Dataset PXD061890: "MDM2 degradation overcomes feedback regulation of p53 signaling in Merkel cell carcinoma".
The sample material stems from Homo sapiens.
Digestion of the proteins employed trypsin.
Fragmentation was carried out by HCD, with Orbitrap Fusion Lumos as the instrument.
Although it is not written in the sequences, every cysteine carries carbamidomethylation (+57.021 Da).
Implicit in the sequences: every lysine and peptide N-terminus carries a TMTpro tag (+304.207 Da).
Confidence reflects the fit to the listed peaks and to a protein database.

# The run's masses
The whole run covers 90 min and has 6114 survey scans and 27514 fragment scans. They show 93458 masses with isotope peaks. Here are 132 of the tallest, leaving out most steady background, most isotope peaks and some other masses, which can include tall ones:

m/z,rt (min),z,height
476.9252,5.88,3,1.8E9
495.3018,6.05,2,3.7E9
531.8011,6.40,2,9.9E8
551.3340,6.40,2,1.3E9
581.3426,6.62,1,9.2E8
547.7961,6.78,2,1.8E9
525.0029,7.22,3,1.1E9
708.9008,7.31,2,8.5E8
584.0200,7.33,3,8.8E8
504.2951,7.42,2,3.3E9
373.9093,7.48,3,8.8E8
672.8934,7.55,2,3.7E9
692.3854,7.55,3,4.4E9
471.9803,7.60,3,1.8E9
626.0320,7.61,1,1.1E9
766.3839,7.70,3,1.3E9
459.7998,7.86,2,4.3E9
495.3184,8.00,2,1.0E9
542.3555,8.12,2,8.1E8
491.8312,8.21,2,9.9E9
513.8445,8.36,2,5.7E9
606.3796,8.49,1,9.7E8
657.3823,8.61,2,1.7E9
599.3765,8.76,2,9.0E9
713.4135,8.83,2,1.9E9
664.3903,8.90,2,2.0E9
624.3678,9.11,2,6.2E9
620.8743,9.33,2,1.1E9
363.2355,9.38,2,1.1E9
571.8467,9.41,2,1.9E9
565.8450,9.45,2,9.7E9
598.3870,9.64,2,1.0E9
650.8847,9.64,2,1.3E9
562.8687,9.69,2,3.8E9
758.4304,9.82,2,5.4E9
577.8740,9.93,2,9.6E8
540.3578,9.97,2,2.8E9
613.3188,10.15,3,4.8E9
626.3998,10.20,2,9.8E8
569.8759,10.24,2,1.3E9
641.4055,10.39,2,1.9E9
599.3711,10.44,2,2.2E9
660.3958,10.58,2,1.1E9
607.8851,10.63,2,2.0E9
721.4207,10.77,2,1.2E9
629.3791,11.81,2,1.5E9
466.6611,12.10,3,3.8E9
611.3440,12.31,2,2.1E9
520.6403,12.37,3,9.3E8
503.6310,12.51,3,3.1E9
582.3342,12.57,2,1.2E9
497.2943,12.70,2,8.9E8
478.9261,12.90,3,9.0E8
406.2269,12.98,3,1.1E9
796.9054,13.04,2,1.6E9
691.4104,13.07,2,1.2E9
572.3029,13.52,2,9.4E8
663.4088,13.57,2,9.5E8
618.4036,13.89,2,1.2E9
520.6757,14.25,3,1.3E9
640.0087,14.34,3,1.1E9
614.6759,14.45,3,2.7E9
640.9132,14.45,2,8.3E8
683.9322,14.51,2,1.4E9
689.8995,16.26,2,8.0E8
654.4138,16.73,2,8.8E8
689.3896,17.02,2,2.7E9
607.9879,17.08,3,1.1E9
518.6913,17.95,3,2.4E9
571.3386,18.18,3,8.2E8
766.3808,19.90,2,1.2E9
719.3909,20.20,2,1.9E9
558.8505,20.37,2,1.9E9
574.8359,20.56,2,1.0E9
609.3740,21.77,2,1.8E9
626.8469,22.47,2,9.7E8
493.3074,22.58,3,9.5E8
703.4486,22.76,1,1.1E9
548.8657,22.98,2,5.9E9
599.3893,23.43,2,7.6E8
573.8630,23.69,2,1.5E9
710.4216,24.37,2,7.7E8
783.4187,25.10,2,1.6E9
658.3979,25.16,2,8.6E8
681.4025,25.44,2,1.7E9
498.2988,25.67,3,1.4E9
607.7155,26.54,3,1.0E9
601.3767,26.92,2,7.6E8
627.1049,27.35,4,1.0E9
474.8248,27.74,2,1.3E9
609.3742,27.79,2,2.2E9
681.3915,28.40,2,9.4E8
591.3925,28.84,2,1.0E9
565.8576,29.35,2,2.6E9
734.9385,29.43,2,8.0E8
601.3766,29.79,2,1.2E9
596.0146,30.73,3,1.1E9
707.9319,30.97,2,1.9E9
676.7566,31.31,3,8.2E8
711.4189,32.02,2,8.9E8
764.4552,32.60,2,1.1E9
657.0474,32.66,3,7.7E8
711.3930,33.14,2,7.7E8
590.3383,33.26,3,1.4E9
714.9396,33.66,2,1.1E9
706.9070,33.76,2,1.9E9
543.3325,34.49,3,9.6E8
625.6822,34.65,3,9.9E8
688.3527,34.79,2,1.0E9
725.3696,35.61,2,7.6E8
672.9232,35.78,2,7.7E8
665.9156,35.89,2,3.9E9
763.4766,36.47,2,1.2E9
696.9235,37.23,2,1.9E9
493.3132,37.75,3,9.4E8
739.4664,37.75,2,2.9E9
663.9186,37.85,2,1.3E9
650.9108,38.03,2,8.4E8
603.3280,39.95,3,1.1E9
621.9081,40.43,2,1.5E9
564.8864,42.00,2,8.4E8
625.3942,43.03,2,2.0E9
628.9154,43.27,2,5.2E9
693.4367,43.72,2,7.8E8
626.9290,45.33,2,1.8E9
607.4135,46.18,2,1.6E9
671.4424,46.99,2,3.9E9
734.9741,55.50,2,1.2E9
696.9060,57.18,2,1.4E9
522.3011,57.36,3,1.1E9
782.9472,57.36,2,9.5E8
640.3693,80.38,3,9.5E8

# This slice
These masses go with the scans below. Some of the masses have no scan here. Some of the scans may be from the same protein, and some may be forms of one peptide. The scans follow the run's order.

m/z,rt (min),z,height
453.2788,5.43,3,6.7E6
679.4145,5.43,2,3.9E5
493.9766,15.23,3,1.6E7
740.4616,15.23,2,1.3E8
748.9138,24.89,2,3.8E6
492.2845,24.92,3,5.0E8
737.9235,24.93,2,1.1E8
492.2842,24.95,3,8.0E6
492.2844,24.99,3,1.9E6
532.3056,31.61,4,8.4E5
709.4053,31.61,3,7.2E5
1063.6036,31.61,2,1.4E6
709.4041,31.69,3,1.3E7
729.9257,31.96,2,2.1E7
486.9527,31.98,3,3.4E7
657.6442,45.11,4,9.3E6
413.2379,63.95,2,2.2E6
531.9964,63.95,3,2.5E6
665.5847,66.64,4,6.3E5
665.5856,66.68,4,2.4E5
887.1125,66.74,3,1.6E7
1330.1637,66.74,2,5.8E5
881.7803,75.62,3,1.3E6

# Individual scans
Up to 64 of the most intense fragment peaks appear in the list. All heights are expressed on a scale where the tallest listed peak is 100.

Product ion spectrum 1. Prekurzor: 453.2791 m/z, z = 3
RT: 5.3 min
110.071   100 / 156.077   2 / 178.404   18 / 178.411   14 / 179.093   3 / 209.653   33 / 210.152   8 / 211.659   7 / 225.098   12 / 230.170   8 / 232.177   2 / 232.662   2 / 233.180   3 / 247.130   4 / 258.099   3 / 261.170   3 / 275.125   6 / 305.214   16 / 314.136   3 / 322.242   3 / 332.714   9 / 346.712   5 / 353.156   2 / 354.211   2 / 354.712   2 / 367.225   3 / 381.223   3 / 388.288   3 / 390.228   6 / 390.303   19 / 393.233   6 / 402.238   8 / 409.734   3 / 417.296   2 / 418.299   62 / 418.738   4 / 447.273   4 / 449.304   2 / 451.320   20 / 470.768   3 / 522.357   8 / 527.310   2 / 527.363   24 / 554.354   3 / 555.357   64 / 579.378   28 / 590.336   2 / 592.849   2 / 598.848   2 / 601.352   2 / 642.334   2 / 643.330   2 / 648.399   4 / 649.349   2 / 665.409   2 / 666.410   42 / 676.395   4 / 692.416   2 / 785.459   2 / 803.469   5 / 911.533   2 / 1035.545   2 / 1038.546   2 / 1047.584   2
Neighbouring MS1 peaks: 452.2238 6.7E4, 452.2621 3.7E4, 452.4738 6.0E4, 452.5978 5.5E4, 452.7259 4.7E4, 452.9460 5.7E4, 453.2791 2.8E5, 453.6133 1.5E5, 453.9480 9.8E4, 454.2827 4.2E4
Peptide candidates:
#1 IHHSGAK	99%
Marked peaks:
imm(H)	110.07
b2+	555.36
b1+	418.30
y4+	666.41
y3+	579.38
a2+	527.36
y1+	451.32
a1+	390.30
whole tag	305.21
internal HS	225.10
y2+	522.36
y5++	402.24
internal HH	275.13
y5-H2O++	393.23
b4++	390.23
y5+	803.47
b3++	346.71
b5++	418.74
p-H2O+++	447.27
y4-H2O+	648.40
internal HH-CO	247.13
b4-H2O++	381.22
y6++	470.77
b5-H2O++	409.73
internal HSGA	353.16
y5-H2O+	785.46
b3+	692.42

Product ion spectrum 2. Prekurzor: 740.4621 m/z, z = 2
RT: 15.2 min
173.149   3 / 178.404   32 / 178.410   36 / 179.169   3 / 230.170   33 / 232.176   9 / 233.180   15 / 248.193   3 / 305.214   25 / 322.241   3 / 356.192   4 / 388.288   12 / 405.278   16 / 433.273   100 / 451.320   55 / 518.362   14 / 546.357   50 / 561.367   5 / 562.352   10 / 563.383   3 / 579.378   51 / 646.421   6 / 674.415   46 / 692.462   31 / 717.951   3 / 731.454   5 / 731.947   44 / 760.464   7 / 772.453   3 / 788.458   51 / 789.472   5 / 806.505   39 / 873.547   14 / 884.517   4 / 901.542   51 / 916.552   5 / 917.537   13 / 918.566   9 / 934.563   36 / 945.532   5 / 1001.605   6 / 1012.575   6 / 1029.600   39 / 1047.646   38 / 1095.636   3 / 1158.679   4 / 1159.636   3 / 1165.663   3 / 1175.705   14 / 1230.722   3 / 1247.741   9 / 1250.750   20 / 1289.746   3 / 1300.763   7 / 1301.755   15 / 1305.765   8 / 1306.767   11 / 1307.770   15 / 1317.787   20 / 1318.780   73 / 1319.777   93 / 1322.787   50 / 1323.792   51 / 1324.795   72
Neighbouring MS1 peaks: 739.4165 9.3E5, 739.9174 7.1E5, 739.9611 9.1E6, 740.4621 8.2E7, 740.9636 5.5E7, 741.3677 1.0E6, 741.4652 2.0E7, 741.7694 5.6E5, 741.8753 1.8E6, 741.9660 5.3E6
Peptide candidates:
#1 QIQNLQK	99%
Marked peaks:
b1+	433.27
y1+	451.32
b4+	788.46
y2+	579.38
b5+	901.54
b2+	546.36
b3+	674.42
p-NH3++	731.95
b6+	1029.60
y4+	806.51
y6+	1047.65
y5+	934.56
y3+	692.46
whole tag	305.21
a1+	405.28
a5+	873.55
a2+	518.36
y5-NH3+	917.54
y2-NH3+	562.35
a4+	760.46
a6+	1001.61
b6-NH3+	1012.58
a3+	646.42
y2-H2O+	561.37
p-H2O++	731.45
y4-NH3+	789.47
internal IQN	356.19
b5-NH3+	884.52

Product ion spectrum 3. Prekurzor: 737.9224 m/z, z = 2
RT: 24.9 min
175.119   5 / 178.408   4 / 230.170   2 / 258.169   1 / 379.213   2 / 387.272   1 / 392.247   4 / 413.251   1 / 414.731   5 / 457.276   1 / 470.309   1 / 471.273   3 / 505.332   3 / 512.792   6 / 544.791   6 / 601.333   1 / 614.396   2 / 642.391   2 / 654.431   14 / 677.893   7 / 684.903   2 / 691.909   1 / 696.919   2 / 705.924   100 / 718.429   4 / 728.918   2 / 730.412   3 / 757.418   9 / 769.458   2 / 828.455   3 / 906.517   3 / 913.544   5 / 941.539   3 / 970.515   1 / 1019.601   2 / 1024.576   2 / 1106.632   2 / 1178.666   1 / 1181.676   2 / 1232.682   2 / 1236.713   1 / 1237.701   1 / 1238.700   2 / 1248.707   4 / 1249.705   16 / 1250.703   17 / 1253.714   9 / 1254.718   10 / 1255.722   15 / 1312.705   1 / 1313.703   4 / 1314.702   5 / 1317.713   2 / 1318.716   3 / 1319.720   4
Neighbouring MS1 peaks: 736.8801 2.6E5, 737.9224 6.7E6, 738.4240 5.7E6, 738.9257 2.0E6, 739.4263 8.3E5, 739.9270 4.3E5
Peptide candidates:
#1 SLHDAIM[+15.9949]IVR	99%
Marked peaks:
p-CH4SO++	705.92
y6-CH4SO+	654.43
b4+	757.42
b7++	544.79
b5++	414.73
y1+	175.12
a6+	913.54
y6+	718.43
b1+	392.25
y8-CH4SO+	906.52
b6+	941.54
b2+	505.33
b6++	471.27
b5+	828.46
y9-CH4SO+	1019.60
y7-CH4SO+	769.46
b3+	642.39
p-H2O++	728.92
b7-CH4SO+	1024.58
a3+	614.40
b8++	601.33
y8+	970.52
y3+	387.27
y4-CH4SO+	470.31

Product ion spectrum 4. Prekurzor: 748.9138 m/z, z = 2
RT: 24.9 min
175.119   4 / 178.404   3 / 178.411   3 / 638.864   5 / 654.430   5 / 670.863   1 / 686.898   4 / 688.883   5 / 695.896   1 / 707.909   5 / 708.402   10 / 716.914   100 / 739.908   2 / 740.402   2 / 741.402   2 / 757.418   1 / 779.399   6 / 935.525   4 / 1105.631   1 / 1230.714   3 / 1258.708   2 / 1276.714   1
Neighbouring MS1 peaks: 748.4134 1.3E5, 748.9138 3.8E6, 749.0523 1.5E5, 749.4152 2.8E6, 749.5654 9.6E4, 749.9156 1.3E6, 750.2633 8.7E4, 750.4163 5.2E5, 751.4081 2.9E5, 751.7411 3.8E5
Peptide candidates:
#1 SLHDAIM[+15.9949]IVR with a sodium ion in place of a proton (+21.982 Da); the site is not settled	40%
Marked peaks:
p-CH4SO++	716.91
b4+	779.40
y6-CH4SO+	654.43
y1+	175.12
p-NH3++	740.40
p-H2O++	739.91
b9-CH4SO+	1258.71

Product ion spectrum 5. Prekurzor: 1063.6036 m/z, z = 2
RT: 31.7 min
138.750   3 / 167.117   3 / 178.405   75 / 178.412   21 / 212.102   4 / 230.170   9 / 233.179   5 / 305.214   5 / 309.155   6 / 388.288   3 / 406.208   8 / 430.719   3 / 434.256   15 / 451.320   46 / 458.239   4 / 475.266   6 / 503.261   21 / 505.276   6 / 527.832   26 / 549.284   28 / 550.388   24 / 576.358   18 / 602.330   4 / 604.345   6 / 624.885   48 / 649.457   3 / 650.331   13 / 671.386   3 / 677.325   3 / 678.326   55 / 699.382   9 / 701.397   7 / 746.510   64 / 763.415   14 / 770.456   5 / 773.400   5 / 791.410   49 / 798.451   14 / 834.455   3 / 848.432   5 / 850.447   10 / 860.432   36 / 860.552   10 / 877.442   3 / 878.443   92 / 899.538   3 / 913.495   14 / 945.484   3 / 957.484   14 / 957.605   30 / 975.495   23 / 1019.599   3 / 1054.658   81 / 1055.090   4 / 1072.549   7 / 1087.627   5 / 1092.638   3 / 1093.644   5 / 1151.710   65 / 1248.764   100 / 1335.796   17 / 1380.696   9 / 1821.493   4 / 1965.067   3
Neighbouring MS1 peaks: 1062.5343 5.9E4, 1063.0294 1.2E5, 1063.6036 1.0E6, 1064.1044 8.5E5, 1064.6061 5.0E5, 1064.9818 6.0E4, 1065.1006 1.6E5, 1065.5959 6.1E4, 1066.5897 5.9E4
Peptide candidates:
#1 EDEISPPPPNPVVK	99%
Marked peaks:
y9+	1248.76
b5+	878.44
y7+	1054.66
y8+	1151.71
y4+	746.51
b3+	678.33
b4+	791.41
y9++	624.89
y1+	451.32
b5-H2O+	860.43
y6+	957.61
b2+	549.28
y7++	527.83
y2+	550.39
b6+	975.50
internal PPPPN	503.26
y8++	576.36
y10+	1335.80
b1+	434.26
a4+	763.42
b6-H2O+	957.48
a3+	650.33
a5+	850.45
y5+	860.55
b10+	1380.70
internal PPPN	406.21
b7+	1072.55
internal PPNPVV	604.35
internal PPNPV	505.28
internal PPN	309.16
whole tag	305.21
b4-H2O+	773.40
p-NH3++	1055.09
internal PN	212.10
internal PPPNPV	602.33
y3+	649.46

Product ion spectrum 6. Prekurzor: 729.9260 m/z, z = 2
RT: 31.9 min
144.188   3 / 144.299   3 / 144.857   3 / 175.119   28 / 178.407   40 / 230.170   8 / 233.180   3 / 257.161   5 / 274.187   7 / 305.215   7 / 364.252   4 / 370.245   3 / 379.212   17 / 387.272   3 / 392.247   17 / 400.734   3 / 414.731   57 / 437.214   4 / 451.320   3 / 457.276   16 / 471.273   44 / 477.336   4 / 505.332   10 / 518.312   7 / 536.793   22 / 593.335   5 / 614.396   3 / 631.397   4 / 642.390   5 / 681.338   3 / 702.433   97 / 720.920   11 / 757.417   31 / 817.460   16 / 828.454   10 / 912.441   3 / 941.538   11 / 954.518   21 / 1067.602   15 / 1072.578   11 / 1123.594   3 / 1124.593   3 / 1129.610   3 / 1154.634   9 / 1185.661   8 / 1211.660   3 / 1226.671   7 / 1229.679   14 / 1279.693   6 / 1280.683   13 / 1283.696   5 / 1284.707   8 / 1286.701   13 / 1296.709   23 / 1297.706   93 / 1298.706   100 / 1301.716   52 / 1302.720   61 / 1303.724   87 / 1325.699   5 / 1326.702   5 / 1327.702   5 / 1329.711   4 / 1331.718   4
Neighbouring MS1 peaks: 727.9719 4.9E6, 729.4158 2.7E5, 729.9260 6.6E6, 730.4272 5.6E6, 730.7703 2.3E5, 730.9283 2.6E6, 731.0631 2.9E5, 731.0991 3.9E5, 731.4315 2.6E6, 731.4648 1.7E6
Compared with scan 3, this peptide measures about 15.99 Da lighter. Shared peaks include scan 3's b3+, b4+, b5+, b5++, b6+, b6++, y1+ and y3+. Shifted by that mass, divided by the ion's charge: scan 3's b7++ to 536.79, b8++ to 593.34, y6+ to 702.43, y8+ to 954.52.
Peptide candidates:
#1 SLHDAIMIVR	99%
Marked peaks:
y6+	702.43
b5++	414.73
b6++	471.27
b4+	757.42
y1+	175.12
b7++	536.79
y8+	954.52
b1+	392.25
y7+	817.46
y9+	1067.60
b6+	941.54
b7+	1072.58
p-H2O++	720.92
b5+	828.45
b2+	505.33
b8+	1185.66
y4+	518.31
y2+	274.19
whole tag	305.22
b3+	642.39
y2-NH3+	257.16
b8++	593.34
y5+	631.40
a2+	477.34
a1+	364.25
internal LHDA	437.21
y3+	387.27
a3+	614.40
y3-NH3+	370.25

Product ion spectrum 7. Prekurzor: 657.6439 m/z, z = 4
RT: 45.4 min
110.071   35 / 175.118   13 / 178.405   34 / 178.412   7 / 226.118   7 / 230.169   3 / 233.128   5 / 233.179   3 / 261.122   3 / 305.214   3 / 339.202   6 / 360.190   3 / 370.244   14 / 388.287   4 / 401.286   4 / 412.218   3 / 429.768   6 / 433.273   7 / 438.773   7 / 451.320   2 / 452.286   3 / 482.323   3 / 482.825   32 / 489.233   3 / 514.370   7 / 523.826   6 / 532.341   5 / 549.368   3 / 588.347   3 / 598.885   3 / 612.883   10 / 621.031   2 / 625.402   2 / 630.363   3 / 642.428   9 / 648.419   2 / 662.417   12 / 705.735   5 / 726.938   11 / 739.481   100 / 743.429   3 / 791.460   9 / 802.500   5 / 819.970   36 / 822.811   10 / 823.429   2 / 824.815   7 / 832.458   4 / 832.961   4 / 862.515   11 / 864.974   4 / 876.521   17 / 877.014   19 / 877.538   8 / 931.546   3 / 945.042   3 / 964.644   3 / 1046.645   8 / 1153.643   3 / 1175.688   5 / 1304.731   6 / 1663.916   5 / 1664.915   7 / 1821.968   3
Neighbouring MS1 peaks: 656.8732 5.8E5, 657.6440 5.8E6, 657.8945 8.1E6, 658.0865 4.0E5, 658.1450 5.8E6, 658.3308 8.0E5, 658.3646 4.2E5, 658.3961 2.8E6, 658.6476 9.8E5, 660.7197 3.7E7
Peptide candidates:
#1 QVKPYVEEGLHPQIIIR	99%
Marked peaks:
y6+	739.48
b9++	819.97
imm(H)	110.07
b3++	482.83
p+++	876.52
y6++	370.24
y1+	175.12
b6++	662.42
b7++	726.94
b5++	612.88
b8++	791.46
y5+	642.43
y9+	1046.65
b1+	433.27
y4+	514.37
y7++	438.77
internal PQ	226.12
y14+ M+1	1664.92
internal PQI	339.20
y9++	523.83
y11+	1304.73
y14+	1663.92
b2+	532.34
internal PY-CO	233.13
y10+	1175.69
y14++ M+1	832.96
y3+	401.29
y14++	832.46
internal PQII	452.29
b11+++	630.36
b3+	964.64
internal PYVE	489.23
internal PY	261.12
y10++	588.35
internal PYV	360.19
b11++	945.04
whole tag	305.21
y5-NH3+	625.40

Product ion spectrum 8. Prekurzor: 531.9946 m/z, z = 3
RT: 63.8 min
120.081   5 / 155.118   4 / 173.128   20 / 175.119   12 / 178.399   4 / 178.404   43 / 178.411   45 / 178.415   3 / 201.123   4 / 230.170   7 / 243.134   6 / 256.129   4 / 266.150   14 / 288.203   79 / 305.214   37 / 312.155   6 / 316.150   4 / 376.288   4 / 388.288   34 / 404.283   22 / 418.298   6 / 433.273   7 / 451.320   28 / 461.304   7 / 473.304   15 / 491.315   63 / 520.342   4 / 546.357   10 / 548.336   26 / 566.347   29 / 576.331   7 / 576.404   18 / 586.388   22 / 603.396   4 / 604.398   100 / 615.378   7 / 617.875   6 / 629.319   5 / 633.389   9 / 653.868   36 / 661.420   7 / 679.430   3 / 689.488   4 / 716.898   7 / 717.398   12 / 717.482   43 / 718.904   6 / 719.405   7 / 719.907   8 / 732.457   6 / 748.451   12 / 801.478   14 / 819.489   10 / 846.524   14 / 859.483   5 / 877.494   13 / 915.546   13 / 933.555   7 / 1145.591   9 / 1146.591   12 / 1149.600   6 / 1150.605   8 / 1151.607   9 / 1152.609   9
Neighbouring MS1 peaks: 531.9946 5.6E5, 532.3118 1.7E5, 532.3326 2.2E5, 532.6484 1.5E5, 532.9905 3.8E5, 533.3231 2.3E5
Peptide candidates:
#1 VSILES[-18.0106]LDK	50%
#2 VSILESLD[-18.0106]K	35%
The fragments leave the site open.
Marked peaks, taking the likeliest candidate:
b3+	604.40
b2+	491.32
b4+	717.48
whole tag	305.21
y2+	566.35
y1+	451.32
y2-H2O+	548.34
b3-H2O+	586.39
b1+	404.28
internal SI-CO	173.13
a3+	576.40
b2-H2O+	473.30
b5+	846.52
b6+	915.55
y5+	877.49
y4+	748.45
y3-H2O+	661.42
internal LE	243.13
internal LES[-18.0106]	312.16
y5-H2O+	859.48
internal SI	201.12
a4+	689.49
a1+	376.29
y3+	679.43

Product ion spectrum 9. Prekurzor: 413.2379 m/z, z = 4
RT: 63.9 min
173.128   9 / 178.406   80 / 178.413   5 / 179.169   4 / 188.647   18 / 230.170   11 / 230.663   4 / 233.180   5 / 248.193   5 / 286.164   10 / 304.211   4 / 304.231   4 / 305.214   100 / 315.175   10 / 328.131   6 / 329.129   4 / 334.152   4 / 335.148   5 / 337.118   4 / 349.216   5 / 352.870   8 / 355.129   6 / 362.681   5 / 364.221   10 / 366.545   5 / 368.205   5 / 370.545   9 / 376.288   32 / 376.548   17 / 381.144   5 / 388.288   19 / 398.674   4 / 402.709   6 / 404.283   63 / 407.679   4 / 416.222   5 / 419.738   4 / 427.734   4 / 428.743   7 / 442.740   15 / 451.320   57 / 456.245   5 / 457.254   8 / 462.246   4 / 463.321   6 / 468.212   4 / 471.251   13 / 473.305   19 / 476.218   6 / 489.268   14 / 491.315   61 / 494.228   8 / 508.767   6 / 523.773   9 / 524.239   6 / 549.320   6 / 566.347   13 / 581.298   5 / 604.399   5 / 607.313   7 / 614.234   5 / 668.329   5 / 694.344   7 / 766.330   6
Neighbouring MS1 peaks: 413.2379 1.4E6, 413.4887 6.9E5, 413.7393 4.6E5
Peptide candidates:
#1 VSILESLDK with a calcium ion in place of two protons (+37.947 Da) (unlocalised)	90%
Marked peaks:
whole tag	305.21
b1+	404.28
b2+	491.32
y1+	451.32
a1+	376.29
b2-H2O+	473.31
y6++	523.77
a2+	463.32
y4++	402.71
b3+	604.40

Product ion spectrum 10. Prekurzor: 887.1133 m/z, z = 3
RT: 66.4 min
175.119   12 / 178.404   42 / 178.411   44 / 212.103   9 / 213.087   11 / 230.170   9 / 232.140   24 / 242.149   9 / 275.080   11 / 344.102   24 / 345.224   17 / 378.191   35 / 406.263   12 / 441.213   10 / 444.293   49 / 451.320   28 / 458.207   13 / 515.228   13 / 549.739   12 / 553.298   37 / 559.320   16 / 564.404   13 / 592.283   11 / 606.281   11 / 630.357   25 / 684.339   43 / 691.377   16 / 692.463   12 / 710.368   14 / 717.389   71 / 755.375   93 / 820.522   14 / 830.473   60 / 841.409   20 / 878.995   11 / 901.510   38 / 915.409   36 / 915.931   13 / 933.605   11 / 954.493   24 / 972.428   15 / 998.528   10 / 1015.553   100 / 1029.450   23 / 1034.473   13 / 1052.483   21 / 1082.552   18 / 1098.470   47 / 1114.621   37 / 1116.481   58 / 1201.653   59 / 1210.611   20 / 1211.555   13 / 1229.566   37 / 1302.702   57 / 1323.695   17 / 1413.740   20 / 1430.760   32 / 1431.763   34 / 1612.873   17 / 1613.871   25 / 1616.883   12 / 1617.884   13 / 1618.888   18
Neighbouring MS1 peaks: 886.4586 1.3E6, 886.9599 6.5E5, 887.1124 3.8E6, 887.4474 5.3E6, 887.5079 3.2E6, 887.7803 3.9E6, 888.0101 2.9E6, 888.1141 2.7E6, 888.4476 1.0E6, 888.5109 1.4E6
Peptide candidates:
#1 TM[+15.9949]MACGGSIQTSVNALSADVLGR	95%
Marked peaks:
y10+	1015.55
b4+	755.38
y7+	717.39
y8+	830.47
y12+	1201.65
b8+	1116.48
y13+	1302.70
y4+	444.29
b8-H2O+	1098.47
b3+	684.34
y9+	901.51
b2+	553.30
y11+	1114.62
b9+	1229.57
b5+	915.41
y14+ M+1	1431.76
y14+	1430.76
y6+	630.36
y16-H2O+ M+1	1613.87
y2+	232.14
b7+	1029.45
b8-CH4SO+	1052.48
y14-NH3+	1413.74
y3+	345.22
y16-H2O+	1612.87
b4-CH4SO+	691.38
y5+	559.32
b6+	972.43
b9-H2O+	1211.56
b1+	406.26
y1+	175.12
internal CGG	275.08
y10-NH3+	998.53
internal IQ	242.15
Looks chimeric with: FEEMIQQIK (2+, m/z 887.51): y1+ 451.32, y2+ 564.40, y3+ 692.46, b3+ 710.37, y4+ 820.52, b4+ 841.41, y5+ 933.61, b5+ 954.49, b6+ 1082.55, b7+ 1210.61, b8+ 1323.70

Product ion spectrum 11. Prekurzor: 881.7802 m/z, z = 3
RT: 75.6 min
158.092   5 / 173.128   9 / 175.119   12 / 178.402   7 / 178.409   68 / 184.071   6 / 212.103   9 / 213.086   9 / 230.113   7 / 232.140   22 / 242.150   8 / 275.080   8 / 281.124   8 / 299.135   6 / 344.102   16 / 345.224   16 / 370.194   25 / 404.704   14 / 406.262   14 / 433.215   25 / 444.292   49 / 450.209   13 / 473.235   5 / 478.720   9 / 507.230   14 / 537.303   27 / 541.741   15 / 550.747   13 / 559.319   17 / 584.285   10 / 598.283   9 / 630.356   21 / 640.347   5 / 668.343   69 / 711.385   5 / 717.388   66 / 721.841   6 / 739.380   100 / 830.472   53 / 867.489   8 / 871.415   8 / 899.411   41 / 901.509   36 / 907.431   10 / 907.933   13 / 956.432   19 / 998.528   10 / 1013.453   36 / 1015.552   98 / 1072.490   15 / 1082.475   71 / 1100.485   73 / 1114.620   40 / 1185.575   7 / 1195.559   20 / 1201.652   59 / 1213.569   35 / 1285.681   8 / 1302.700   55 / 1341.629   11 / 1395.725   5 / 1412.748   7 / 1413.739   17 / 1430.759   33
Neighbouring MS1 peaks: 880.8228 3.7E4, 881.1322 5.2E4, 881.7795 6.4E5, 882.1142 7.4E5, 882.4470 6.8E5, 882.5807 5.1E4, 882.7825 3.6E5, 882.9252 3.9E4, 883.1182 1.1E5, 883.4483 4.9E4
Relative to scan 10, the neutral mass is about 16.00 Da lighter. The peaks in common include that scan's y7+, y8+, y9+, y10+, y11+, y12+, y13+ and y14+. Moved by the same mass: that scan's b2+ to 537.30, b3+ to 668.34, b4+ to 739.38, b5+ to 899.41, b6+ to 956.43.
Peptide candidates:
#1 TMMACGGSIQTSVNALSADVLGR	99%
Marked peaks:
b4+	739.38
y10+	1015.55
b8+	1100.49
b8-H2O+	1082.48
b3+	668.34
y7+	717.39
y12+	1201.65
y13+	1302.70
y8+	830.47
y4+	444.29
b5+	899.41
y11+	1114.62
y9+	901.51
b7+	1013.45
b9+	1213.57
y14+	1430.76
b2+	537.30
y2+	232.14
y6+	630.36
b9-H2O+	1195.56
b6+	956.43
y14-NH3+	1413.74
y5+	559.32
y3+	345.22
a8+	1072.49
b1+	406.26
y1+	175.12
b10+	1341.63
y10-NH3+	998.53
internal QT-H2O	212.10
y13-NH3+	1285.68
internal IQ	242.15
internal CGG	275.08
a5+	871.42
a9+	1185.58
internal QT	230.11
y14-H2O+	1412.75
a4+	711.39
y1-NH3+	158.09
a3+	640.35

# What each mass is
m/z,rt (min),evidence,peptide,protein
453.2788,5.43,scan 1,IHHSGAK,CCT7
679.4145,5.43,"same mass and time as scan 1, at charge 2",IHHSGAK,CCT7
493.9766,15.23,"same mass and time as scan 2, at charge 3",QIQNLQK,PRKAR1A
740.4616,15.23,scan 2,QIQNLQK,PRKAR1A
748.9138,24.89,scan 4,"SLHDAIM[+15.9949]IVR and a sodium ion in place of a proton (+21.982 Da), position not fixed by the fragments (only a guess)","CCT7, if the peptide is right"
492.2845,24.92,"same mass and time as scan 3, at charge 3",SLHDAIM[+15.9949]IVR,CCT7
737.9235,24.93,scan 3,SLHDAIM[+15.9949]IVR,CCT7
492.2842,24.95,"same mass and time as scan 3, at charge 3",SLHDAIM[+15.9949]IVR,CCT7
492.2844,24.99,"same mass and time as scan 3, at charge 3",SLHDAIM[+15.9949]IVR,CCT7
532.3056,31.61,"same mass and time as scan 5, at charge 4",EDEISPPPPNPVVK,PRKAR1A
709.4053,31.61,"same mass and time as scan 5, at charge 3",EDEISPPPPNPVVK,PRKAR1A
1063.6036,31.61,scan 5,EDEISPPPPNPVVK,PRKAR1A
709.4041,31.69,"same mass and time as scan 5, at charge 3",EDEISPPPPNPVVK,PRKAR1A
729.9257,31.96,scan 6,SLHDAIMIVR,CCT7
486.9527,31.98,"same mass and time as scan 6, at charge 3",SLHDAIMIVR,CCT7
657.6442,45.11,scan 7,QVKPYVEEGLHPQIIIR,CCT7
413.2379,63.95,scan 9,"VSILESLDK, carrying a calcium ion in place of two protons (+37.947 Da) at an undetermined site",PRKAR1A
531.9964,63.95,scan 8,VSILES[-18.0106]LDK (site uncertain),PRKAR1A
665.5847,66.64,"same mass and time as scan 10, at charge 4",TM[+15.9949]MACGGSIQTSVNALSADVLGR,CCT7
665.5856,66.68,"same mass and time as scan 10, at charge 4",TM[+15.9949]MACGGSIQTSVNALSADVLGR,CCT7
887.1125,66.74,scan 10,TM[+15.9949]MACGGSIQTSVNALSADVLGR,CCT7
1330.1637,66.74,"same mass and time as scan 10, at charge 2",TM[+15.9949]MACGGSIQTSVNALSADVLGR,CCT7
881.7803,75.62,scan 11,TMMACGGSIQTSVNALSADVLGR,CCT7

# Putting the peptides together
- Scans 1, 3, 6, 7, 10 and 11: 4 peptides of T-complex protein 1 subunit eta (CCT7, Q99832). These scans cover residues 107-123, 281-287, 322-344 and 388-397 of its 543 residues. Scan 4 may belong here too.
- Scans 2, 5, 8 and 9: 3 peptides of cAMP-dependent protein kinase type I-alpha regulatory subunit (PRKAR1A, P10644). These scans cover residues 64-70, 79-92 and 253-261 of its 381 residues.